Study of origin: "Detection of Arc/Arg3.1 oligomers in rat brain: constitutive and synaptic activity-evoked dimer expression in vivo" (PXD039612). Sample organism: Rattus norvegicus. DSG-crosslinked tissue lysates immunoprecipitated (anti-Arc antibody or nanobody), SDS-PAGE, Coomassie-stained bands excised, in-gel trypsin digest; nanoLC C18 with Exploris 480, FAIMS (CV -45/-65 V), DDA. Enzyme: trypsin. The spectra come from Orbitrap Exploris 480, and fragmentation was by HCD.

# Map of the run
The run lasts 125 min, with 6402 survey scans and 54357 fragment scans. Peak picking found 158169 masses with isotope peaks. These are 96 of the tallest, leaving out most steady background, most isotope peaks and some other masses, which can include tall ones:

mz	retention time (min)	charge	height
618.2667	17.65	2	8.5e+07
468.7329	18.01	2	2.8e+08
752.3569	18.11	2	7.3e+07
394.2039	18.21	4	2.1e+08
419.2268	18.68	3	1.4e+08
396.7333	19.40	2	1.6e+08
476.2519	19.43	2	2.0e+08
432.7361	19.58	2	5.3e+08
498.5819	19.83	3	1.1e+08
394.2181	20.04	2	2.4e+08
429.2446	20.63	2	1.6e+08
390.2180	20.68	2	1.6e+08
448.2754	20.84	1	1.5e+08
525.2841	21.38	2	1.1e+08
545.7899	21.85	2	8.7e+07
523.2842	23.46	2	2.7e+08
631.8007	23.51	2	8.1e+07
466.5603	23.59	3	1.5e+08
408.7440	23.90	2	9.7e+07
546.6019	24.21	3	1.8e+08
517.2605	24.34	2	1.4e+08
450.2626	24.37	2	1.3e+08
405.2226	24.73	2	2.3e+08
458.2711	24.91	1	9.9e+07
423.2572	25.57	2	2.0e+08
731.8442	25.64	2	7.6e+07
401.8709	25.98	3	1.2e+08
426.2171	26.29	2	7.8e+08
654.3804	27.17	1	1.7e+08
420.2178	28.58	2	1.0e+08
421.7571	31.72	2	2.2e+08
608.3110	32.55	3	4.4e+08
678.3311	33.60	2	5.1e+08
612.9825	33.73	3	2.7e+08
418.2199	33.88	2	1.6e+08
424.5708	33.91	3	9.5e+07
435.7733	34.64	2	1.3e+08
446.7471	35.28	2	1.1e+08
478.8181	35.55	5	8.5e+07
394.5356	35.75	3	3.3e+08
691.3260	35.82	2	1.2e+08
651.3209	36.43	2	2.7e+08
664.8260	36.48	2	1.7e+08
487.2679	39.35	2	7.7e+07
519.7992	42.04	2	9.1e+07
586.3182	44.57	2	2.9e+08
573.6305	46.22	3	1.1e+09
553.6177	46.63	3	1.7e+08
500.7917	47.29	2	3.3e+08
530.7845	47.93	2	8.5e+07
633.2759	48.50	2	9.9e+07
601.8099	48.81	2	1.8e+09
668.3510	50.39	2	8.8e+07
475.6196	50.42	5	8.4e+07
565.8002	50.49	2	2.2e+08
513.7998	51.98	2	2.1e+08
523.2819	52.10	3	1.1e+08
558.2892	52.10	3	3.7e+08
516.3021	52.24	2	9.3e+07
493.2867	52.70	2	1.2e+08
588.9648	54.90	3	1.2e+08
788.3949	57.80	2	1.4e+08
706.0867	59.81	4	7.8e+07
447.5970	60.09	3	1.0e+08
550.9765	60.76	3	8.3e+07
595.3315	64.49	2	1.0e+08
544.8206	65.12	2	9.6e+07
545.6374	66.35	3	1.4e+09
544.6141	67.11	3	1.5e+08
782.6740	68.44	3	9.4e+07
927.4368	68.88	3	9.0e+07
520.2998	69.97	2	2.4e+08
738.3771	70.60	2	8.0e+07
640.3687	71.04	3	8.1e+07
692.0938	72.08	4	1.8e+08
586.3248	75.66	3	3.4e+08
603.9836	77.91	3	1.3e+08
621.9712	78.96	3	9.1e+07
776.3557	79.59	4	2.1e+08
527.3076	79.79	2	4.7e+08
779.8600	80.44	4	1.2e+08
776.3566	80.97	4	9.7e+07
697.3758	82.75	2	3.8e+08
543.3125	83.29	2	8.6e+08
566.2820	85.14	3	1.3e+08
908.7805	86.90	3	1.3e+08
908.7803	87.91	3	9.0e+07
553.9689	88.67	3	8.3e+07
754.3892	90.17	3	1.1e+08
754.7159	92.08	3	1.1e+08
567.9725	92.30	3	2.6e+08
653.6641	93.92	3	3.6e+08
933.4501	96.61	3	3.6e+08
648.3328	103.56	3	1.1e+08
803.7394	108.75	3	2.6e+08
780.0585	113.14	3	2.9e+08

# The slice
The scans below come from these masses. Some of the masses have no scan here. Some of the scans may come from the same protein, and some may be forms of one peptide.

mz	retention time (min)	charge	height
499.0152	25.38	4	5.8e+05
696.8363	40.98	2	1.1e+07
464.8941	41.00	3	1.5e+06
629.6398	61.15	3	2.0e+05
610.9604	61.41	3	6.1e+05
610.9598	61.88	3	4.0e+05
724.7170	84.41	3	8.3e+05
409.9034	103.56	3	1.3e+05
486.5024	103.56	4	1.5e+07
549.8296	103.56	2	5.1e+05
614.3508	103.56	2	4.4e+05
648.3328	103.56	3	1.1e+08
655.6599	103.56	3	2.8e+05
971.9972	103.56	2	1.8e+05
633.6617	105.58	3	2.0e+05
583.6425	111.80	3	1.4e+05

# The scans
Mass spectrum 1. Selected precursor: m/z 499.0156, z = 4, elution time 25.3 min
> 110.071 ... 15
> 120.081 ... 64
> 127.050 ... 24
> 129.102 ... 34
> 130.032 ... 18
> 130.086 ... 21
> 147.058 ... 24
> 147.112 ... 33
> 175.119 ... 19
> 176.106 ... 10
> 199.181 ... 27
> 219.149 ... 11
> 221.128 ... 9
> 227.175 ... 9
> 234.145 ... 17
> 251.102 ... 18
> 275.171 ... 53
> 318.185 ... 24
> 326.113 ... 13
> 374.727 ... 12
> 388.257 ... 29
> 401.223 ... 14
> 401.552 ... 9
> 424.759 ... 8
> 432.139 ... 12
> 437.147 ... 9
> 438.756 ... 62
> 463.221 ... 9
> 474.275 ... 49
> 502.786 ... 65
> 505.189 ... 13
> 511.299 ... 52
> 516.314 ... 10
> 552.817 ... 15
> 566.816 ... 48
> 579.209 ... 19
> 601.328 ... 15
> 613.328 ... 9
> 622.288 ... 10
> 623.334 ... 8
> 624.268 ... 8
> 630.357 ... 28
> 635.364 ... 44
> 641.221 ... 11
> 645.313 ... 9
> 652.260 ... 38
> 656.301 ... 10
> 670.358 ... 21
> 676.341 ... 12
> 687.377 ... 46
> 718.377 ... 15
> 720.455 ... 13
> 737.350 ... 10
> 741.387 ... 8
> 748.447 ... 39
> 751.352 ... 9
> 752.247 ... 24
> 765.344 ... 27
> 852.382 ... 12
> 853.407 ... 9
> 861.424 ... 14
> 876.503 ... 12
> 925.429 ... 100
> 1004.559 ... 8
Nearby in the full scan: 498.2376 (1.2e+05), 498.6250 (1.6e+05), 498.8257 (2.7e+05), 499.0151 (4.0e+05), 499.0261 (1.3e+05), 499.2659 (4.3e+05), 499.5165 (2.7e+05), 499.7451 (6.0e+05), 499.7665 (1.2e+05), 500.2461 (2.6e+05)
Assignment: REIVHIQAGQC(pam)GNQIGAK
Certainty: 45%
Next best: REIVHLQAGQC(pam)GNQIGAK 45%
The sequence fits with Ile and with Leu.
Fragment ions (best match): y1 (147.11), y3 (275.17), y4 (388.26), y5 (516.31), y6 (630.36), y7 (687.38), y8 (861.42), b5 (635.36), b5++ (318.19), b6 (748.45), b6++ (374.73), b7 (876.50), b7++ (438.76), b8++ (474.28), b9 (1004.56), b9++ (502.79), b10++ (566.82), y1-H2O (129.10), y1-NH3 (130.09), y6-NH3 (613.33), y7-NH3 (670.36), a6 (720.46), imm(H) (110.07)

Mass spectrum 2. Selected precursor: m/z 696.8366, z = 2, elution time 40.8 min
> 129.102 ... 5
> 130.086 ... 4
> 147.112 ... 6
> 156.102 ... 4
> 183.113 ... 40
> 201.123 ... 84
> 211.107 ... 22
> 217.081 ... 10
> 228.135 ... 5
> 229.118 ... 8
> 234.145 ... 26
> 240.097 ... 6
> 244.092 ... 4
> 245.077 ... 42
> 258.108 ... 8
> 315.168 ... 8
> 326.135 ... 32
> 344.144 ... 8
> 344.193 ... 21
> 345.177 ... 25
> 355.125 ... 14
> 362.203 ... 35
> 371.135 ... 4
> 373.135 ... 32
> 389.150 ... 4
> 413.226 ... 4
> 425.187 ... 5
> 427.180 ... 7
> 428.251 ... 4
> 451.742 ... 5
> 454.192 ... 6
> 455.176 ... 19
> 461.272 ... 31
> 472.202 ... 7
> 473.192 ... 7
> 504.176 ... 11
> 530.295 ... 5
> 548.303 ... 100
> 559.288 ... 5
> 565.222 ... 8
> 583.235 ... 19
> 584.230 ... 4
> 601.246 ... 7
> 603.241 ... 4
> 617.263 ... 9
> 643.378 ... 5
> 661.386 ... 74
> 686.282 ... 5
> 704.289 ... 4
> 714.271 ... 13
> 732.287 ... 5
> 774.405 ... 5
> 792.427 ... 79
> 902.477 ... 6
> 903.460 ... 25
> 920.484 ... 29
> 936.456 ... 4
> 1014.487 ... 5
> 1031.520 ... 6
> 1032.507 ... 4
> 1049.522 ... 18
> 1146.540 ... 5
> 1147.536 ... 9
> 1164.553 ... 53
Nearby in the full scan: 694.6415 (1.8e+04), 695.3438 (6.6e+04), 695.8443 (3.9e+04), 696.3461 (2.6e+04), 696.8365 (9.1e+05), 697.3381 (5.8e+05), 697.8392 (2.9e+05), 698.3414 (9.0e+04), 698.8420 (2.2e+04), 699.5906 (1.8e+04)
Assignment: EVDEQMLSVQSK
Certainty: 99%
Fragment ions: y1 (147.11), y2 (234.15), y3 (362.20), y4 (461.27), y5 (548.30), y6 (661.39), y7 (792.43), y8 (920.48), y9 (1049.52), y10 (1164.55), b2 (229.12), b3 (344.14), b5 (601.25), b6 (732.29), y1-H2O (129.10), y1-NH3 (130.09), y3-H2O (344.19), y3-NH3 (345.18), y5-H2O (530.30), y6-H2O (643.38), y8-H2O (902.48), y8-NH3 (903.46), y8-H2O++ (451.74), y9-H2O (1031.52), y9-NH3 (1032.51), y10-H2O (1146.54), y10-NH3 (1147.54), b2-H2O (211.11), b3-H2O (326.14), b4-H2O (455.18), b5-H2O (583.24), b6-H2O (714.27), a2 (201.12), a6 (704.29), internal-DE-CO (217.08), internal-VQ (228.14), internal-EQ-H2O (240.10), internal-DE (245.08), internal-EQ (258.11), internal-SVQ (315.17), internal-DEQ-H2O (355.13), internal-EQM-H2O (371.14), internal-DEQ (373.14), internal-EQM (389.15), internal-LSVQ (428.25), internal-VDEQ (472.20), internal-DEQM (504.18)

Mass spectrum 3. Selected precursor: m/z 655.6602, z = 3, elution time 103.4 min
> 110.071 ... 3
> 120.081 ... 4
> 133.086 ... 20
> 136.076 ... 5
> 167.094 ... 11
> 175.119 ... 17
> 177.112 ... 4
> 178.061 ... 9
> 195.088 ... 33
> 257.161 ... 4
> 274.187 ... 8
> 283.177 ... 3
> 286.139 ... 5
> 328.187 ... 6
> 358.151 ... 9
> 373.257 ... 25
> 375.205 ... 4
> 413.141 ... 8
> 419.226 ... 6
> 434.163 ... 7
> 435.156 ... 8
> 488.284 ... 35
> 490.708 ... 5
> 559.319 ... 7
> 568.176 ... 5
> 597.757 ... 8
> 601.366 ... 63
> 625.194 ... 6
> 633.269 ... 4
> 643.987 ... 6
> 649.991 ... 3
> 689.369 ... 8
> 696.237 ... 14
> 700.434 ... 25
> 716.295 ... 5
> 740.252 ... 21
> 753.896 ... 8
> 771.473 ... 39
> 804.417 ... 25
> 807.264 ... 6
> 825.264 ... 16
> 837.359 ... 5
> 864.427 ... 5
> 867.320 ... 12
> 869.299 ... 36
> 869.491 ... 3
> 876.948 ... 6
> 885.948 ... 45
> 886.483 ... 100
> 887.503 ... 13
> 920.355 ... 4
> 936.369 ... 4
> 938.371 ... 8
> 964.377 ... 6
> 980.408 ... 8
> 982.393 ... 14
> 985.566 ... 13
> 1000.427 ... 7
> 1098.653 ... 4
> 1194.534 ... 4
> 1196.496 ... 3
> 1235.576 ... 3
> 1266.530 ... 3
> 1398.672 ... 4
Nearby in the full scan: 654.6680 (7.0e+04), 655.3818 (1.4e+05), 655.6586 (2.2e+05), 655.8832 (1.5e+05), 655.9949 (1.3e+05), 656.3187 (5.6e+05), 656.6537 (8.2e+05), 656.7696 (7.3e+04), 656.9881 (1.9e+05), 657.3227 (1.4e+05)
Assignment: GHYTEGAELVDAVLDVVR and a sodium ion in place of a proton (+21.982 Da), position not fixed by the fragments
Certainty: 90%
Fragment ions: y1 (175.12), y2 (274.19), y3 (373.26), y4 (488.28), y5 (601.37), y6 (700.43), y7 (771.47), y9 (985.57), y10 (1098.65), y13++ (689.37), y14++ (753.90), y15++ (804.42), y16++ (885.95), b2 (195.09), b3 (358.15), b7 (716.30), b8 (867.32), b8++ (434.16), b9 (980.41), b9++ (490.71), b11++ (597.76), b12++ (633.27), y2-NH3 (257.16), y16-H2O++ (876.95), a2 (167.09), precursor-NH3+++ (649.99), internal-VDA (286.14), internal-LVD (328.19), imm(H) (110.07), imm(Y) (136.08)

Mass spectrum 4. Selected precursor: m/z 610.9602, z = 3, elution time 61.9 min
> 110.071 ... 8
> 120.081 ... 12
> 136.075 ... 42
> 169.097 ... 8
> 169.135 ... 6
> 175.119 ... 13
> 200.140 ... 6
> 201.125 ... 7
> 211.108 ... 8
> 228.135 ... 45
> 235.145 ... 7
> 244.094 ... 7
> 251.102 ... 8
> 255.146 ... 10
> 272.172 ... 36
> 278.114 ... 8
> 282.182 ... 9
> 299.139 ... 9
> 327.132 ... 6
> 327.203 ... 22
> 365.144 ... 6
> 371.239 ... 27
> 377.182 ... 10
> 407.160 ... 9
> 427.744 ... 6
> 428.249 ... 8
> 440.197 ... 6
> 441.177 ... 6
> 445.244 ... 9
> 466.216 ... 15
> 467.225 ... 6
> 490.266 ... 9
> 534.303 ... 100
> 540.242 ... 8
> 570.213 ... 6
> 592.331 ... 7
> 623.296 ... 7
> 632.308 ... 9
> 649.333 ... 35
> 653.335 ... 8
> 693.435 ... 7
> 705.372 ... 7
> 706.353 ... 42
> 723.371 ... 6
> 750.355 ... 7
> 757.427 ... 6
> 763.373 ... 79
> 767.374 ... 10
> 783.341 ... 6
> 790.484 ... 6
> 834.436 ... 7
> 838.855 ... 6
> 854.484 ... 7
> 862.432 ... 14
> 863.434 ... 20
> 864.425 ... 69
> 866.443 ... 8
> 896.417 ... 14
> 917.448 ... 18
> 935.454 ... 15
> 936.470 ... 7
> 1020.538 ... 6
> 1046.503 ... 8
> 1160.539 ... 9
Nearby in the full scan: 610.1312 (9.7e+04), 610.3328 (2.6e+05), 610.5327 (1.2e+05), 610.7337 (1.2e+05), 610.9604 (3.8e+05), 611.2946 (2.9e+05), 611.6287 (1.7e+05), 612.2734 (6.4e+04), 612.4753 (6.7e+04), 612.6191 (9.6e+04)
Assignment: INVYYNEATGGN(deam)YVPR
Certainty: 99%
Fragment ions: y1 (175.12), y2 (272.17), y3 (371.24), y4 (534.30), y5 (649.33), y6 (706.35), y7 (763.37), y8 (864.43), y9 (935.45), b2 (228.14), b3 (327.20), b4 (490.27), b5 (653.34), b6 (767.37), b7 (896.42), y2-NH3 (255.15), y5-NH3 (632.31), y9-H2O (917.45), y10-H2O (1046.50), y11-H2O (1160.54), b2-NH3 (211.11), b6-NH3 (750.36), a2 (200.14), internal-NE (244.09), internal-YN (278.11), internal-YY-CO (299.14), internal-YY (327.13), internal-NVY (377.18), internal-YYN (441.18), internal-NVYY (540.24), imm(Y) (136.08)

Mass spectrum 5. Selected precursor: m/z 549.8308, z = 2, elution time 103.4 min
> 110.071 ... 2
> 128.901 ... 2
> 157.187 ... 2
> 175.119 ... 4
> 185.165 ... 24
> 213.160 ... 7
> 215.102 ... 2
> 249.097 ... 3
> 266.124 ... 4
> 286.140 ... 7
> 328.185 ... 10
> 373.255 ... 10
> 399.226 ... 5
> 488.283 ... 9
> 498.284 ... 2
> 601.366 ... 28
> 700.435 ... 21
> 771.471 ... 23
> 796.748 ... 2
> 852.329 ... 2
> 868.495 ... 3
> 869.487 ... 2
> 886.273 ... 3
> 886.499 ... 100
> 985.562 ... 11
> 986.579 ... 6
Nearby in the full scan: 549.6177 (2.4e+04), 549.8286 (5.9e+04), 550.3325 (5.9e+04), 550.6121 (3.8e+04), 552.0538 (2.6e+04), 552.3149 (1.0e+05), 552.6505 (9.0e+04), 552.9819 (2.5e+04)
Relative to scan 3, the neutral mass is about 866.31 Da lighter. The two peak together, so the shorter may have broken off the longer in the ion source. The peaks in common include that scan's y1, y3, y4, y5, y6, y7 and y9.
Assignment: LVDAVLDVVR
Certainty: 99%
Fragment ions: y1 (175.12), y3 (373.26), y4 (488.28), y5 (601.37), y6 (700.44), y7 (771.47), y8 (886.50), y9 (985.56), b2 (213.16), b3 (328.19), b4 (399.23), y8-H2O (868.50), a2 (185.17), internal-VD (215.10), internal-VDA (286.14)

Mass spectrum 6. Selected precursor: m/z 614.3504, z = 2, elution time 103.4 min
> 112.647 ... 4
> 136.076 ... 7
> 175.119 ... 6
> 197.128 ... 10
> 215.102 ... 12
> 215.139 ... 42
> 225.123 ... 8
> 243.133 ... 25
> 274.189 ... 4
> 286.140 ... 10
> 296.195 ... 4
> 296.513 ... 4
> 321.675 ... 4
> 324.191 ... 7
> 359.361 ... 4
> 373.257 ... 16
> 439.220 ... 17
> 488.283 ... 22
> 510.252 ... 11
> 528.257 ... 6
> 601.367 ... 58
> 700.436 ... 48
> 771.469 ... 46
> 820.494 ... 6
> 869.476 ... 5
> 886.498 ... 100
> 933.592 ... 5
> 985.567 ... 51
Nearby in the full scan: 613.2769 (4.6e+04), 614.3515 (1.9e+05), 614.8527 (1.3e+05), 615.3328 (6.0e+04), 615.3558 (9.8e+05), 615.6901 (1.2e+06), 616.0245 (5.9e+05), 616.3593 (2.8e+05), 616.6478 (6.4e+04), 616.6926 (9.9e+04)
Against scan 5, this peptide measures about 129.04 Da heavier. The two peak together, so the shorter may have broken off the longer in the ion source. The peaks in common include scan 5's y1, y3, y4, y5, y6, y7, y8 and y9.
Assignment: ELVDAVLDVVR
Certainty: 99%
Fragment ions: y1 (175.12), y2 (274.19), y3 (373.26), y4 (488.28), y5 (601.37), y6 (700.44), y7 (771.47), y8 (886.50), y9 (985.57), b2 (243.13), y8-NH3 (869.48), b2-H2O (225.12), b3-H2O (324.19), b4-H2O (439.22), b5-H2O (510.25), a2 (215.14), internal-VD (215.10), internal-VDA (286.14)

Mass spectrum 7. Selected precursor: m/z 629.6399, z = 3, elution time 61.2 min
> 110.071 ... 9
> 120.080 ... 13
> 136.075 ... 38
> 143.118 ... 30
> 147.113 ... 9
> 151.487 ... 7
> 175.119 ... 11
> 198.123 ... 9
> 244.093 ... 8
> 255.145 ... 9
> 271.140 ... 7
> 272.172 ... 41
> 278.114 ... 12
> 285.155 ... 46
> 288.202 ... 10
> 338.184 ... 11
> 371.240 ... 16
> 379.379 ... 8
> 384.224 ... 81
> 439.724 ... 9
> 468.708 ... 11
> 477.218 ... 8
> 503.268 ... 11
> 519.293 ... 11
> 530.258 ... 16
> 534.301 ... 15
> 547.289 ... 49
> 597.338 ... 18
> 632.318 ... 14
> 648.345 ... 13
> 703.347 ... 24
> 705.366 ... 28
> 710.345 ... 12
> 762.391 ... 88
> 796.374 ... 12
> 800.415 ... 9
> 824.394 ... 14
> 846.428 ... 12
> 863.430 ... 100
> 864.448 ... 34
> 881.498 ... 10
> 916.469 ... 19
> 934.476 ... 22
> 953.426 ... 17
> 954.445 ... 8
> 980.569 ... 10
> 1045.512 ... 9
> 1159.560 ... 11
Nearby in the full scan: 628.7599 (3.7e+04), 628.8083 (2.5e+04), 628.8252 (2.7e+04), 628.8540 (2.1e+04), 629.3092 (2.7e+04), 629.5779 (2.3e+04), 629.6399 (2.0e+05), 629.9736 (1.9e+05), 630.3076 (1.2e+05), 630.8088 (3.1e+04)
Relative to scan 4, this peptide measures about 56.04 Da heavier. The peaks in common include scan 4's y1, y2, y3 and y4. Moved by the same mass: that scan's y5 to 705.37 (y6 here), y6 to 762.39 (y7 here).
Assignment: (cam)-INVYYNEATGGNYVPR
Certainty: 75%
Fragment ions: y1 (175.12), y2 (272.17), y3 (371.24), y4 (534.30), y5 (648.35), y6 (705.37), y7 (762.39), y8 (863.43), y9 (934.48), b2 (285.16), b3 (384.22), b4 (547.29), b5 (710.35), b6 (824.39), b7 (953.43), y2-NH3 (255.15), y9-H2O (916.47), y10-H2O (1045.51), y11-H2O (1159.56), b4-NH3 (530.26), a1 (143.12), a4 (519.29), internal-NE (244.09), internal-YN (278.11), imm(Y) (136.08)

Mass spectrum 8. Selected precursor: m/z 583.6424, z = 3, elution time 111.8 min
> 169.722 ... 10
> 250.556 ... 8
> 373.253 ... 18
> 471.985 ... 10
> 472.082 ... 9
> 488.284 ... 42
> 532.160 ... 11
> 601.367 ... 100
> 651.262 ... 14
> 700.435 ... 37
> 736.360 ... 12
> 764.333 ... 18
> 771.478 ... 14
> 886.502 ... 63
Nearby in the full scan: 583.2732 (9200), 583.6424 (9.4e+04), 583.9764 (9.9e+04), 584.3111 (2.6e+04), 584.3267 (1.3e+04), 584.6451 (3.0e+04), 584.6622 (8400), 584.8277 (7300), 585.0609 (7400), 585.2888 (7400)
Relative to scan 6, this peptide measures about 521.22 Da heavier. Recurring here: scan 6's y3, y4, y5, y6, y7 and y8.
Assignment: YTEGAELVDAVLDVVR
Certainty: 99%
Fragment ions: y3 (373.25), y4 (488.28), y5 (601.37), y6 (700.44), y7 (771.48), y8 (886.50), b6 (651.26)

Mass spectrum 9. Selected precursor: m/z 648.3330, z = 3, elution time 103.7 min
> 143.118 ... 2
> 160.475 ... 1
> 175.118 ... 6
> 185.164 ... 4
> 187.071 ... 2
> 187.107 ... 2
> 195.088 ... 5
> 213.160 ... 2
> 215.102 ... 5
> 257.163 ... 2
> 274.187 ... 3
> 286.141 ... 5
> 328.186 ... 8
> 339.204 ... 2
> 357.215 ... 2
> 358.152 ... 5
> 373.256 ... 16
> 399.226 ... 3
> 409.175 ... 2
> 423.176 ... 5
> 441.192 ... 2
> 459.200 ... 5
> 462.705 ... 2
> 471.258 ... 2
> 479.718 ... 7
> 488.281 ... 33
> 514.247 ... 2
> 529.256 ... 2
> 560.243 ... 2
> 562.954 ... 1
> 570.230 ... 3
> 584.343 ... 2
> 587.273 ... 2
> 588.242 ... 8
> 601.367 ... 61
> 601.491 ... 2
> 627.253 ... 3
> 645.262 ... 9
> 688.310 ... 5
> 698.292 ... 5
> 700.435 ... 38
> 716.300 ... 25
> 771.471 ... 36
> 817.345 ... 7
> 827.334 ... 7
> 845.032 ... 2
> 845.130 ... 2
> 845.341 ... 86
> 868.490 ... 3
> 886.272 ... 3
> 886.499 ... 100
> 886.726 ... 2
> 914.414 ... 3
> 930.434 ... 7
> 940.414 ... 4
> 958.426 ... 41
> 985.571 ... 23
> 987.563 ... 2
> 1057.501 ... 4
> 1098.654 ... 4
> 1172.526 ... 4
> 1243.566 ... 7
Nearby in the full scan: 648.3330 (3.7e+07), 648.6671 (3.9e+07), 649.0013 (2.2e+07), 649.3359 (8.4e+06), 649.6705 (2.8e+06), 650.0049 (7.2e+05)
Relative to scan 3, the neutral mass is about 21.98 Da lighter. The peaks in common include that scan's y2, y3, y4, y5, y6, y7, y9 and y10. Shifted by that mass, divided by the ion's charge: scan 3's b8 to 845.34, b8++ to 423.18, b9 to 958.43, b9++ to 479.72.
Assignment: GHYTEGAELVDAVLDVVR
Certainty: 99%
Fragment ions: y1 (175.12), y2 (274.19), y3 (373.26), y4 (488.28), y5 (601.37), y6 (700.44), y7 (771.47), y8 (886.50), y9 (985.57), y10 (1098.65), b2 (195.09), b3 (358.15), b4 (459.20), b5 (588.24), b6 (645.26), b7 (716.30), b8 (845.34), b8++ (423.18), b9 (958.43), b9++ (479.72), b10 (1057.50), b10++ (529.26), b11 (1172.53), b12 (1243.57), y2-NH3 (257.16), y4-NH3 (471.26), y5-NH3 (584.34), y8-H2O (868.49), b4-H2O (441.19), b5-H2O (570.23), b6-H2O (627.25), b7-H2O (698.29), b8-H2O (827.33), b9-H2O (940.41), a5 (560.24), a7 (688.31), a8 (817.35), a9 (930.43), internal-LV-CO (185.16), internal-EG (187.07), internal-VD-CO (187.11), internal-LV (213.16), internal-VD (215.10), internal-VDA (286.14), internal-LVD (328.19), internal-LVDA (399.23)

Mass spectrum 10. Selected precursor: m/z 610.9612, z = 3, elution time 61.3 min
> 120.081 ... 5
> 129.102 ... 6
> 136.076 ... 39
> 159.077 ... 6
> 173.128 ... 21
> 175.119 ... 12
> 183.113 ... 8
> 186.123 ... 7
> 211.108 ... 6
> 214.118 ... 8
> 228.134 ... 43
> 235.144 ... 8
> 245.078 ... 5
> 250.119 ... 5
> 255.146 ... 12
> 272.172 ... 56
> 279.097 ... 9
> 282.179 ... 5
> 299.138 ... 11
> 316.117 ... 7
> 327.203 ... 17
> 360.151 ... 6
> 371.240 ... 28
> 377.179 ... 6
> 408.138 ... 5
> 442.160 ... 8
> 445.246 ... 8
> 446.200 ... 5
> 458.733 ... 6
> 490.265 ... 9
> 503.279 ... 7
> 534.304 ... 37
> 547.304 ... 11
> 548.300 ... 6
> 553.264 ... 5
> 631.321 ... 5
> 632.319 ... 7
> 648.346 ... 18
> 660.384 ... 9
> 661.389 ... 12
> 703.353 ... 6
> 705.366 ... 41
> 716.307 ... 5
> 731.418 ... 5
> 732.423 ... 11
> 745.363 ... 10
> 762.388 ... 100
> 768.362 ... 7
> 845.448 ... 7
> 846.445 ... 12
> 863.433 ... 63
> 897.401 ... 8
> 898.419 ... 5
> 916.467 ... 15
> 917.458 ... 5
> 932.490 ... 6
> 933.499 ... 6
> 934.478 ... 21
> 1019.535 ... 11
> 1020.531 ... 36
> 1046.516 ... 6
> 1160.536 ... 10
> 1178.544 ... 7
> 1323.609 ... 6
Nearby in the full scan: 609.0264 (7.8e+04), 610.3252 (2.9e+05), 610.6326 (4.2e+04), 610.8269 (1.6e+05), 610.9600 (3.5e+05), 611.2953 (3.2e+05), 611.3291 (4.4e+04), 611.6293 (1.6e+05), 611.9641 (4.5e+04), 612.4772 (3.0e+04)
Same precursor as scan 4. A modification may sit on another residue here, which would move the fragments between the two sites. Recurring here: that scan's b2, b3, b4, y1, y2, y3 and y4.
Assignment: INVYYN(deam)EATGGNYVPR
Certainty: 98%
Fragment ions: y1 (175.12), y2 (272.17), y3 (371.24), y3++ (186.12), y4 (534.30), y5 (648.35), y6 (705.37), y7 (762.39), y8 (863.43), y9 (934.48), y11 (1178.54), b2 (228.13), b3 (327.20), b4 (490.27), b6 (768.36), b7 (897.40), y2-NH3 (255.15), y5-NH3 (631.32), y7-NH3 (745.36), y9-H2O (916.47), y9-H2O++ (458.73), y11-H2O (1160.54), y12-H2O (1323.61), b2-NH3 (211.11), internal-TG (159.08), internal-NV (214.12), internal-N(deam)E (245.08), internal-YN(deam) (279.10), internal-NVY (377.18), internal-YN(deam)E (408.14), internal-YYN(deam) (442.16), imm(Y) (136.08)

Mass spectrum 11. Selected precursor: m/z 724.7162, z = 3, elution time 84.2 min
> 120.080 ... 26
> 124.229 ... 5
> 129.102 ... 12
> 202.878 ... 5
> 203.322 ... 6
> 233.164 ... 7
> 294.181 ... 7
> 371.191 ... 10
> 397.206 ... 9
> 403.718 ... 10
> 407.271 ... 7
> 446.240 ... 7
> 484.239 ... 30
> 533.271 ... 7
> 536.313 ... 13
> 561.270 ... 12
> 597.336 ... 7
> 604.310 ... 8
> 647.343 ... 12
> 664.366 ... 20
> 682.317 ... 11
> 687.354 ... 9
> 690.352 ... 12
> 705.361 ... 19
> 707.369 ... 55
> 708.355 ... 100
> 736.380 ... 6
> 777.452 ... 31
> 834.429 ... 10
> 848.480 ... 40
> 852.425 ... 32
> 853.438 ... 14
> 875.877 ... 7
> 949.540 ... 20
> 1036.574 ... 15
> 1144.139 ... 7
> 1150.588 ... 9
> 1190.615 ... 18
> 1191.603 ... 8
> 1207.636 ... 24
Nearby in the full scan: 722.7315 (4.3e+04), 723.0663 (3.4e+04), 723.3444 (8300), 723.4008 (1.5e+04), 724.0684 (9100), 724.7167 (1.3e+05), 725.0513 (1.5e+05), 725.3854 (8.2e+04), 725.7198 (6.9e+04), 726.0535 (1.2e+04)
Assignment: GLKM(ox)SATFIGNSTAIQELFK
Certainty: 70%
Next best: GLKM(ox)ASTFIGNSTAIQELFK 10%
More than one peptide fits the precursor and some of the fragments.
Fragment ions (best match): y2 (294.18), y3 (407.27), y4 (536.31), y5 (664.37), y6 (777.45), y7 (848.48), y8 (949.54), y9 (1036.57), y10 (1150.59), y11 (1207.64), b4 (446.24), b5 (533.27), b6 (604.31), b7 (705.36), b8 (852.43), y1-H2O (129.10), y5-NH3 (647.34), y11-NH3 (1190.62), b7-H2O (687.35), b8-H2O (834.43), internal-IQE (371.19), imm(F) (120.08)

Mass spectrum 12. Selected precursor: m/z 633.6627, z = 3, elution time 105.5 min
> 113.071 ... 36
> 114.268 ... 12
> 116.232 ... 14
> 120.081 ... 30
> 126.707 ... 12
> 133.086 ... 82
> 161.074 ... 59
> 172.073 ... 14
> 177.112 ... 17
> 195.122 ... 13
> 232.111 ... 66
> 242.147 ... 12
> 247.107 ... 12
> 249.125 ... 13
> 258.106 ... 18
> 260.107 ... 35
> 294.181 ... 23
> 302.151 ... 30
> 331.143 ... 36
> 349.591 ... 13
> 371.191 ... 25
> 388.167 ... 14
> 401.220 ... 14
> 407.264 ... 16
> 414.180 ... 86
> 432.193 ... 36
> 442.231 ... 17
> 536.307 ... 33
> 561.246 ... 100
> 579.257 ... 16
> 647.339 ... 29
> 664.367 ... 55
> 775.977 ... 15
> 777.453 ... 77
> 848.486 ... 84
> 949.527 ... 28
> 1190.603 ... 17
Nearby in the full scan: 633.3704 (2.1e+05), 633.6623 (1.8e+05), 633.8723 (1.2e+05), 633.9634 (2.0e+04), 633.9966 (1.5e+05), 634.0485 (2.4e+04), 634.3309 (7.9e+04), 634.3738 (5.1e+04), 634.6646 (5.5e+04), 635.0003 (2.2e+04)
Assignment: (cam)-MAATFIGNSTAIQELFK
Certainty: 70%
Fragment ions: y2 (294.18), y3 (407.26), y4 (536.31), y5 (664.37), y6 (777.45), y7 (848.49), y8 (949.53), b2 (260.11), b3 (331.14), b4 (432.19), b5 (579.26), y5-NH3 (647.34), y11-NH3 (1190.60), b4-H2O (414.18), b5-H2O (561.25), a1 (161.07), a2 (232.11), internal-GN (172.07), internal-TF (249.13), internal-QE (258.11), internal-IQE (371.19), internal-AIQE (442.23), imm(F) (120.08)

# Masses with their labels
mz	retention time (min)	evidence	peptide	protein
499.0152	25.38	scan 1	REIVHIQAGQC(pam)GNQIGAK (I or L uncertain)	Tubb2a (or a close relative)
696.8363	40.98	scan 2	EVDEQMLSVQSK	a variant or close relative of Tubb2a
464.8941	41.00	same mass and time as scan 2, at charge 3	EVDEQMLSVQSK	a variant or close relative of Tubb2a
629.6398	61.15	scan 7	(cam)-INVYYNEATGGNYVPR (uncertain)	a variant or close relative of Tubb2a, if the peptide is right
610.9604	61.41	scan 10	INVYYN(deam)EATGGNYVPR	a variant or close relative of Tubb2a
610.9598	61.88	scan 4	INVYYNEATGGN(deam)YVPR	a variant or close relative of Tubb2a
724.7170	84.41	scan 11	GLKM(ox)SATFIGNSTAIQELFK (uncertain)	-
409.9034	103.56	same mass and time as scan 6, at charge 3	ELVDAVLDVVR	a variant or close relative of Tubb2a
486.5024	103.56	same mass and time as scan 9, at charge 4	GHYTEGAELVDAVLDVVR	a variant or close relative of Tubb2a
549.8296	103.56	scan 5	LVDAVLDVVR	a variant or close relative of Tubb2a
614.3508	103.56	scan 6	ELVDAVLDVVR	a variant or close relative of Tubb2a
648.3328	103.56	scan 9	GHYTEGAELVDAVLDVVR	a variant or close relative of Tubb2a
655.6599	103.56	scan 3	GHYTEGAELVDAVLDVVR with a sodium ion in place of a proton (+21.982 Da) (unlocalised)	a variant or close relative of Tubb2a
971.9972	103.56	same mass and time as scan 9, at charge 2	GHYTEGAELVDAVLDVVR	a variant or close relative of Tubb2a
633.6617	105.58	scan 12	(cam)-MAATFIGNSTAIQELFK (uncertain)	a variant or close relative of Tubb2a, if the peptide is right
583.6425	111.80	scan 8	YTEGAELVDAVLDVVR	a variant or close relative of Tubb2a

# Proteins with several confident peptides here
- Scans 1, 2, 3, 4, 5, 6, 8, 9 and 10: 7 peptides of Tubulin beta-2A chain (Tubb2a, P85108) or of its close relatives. Scans 7 and 12 may belong here too.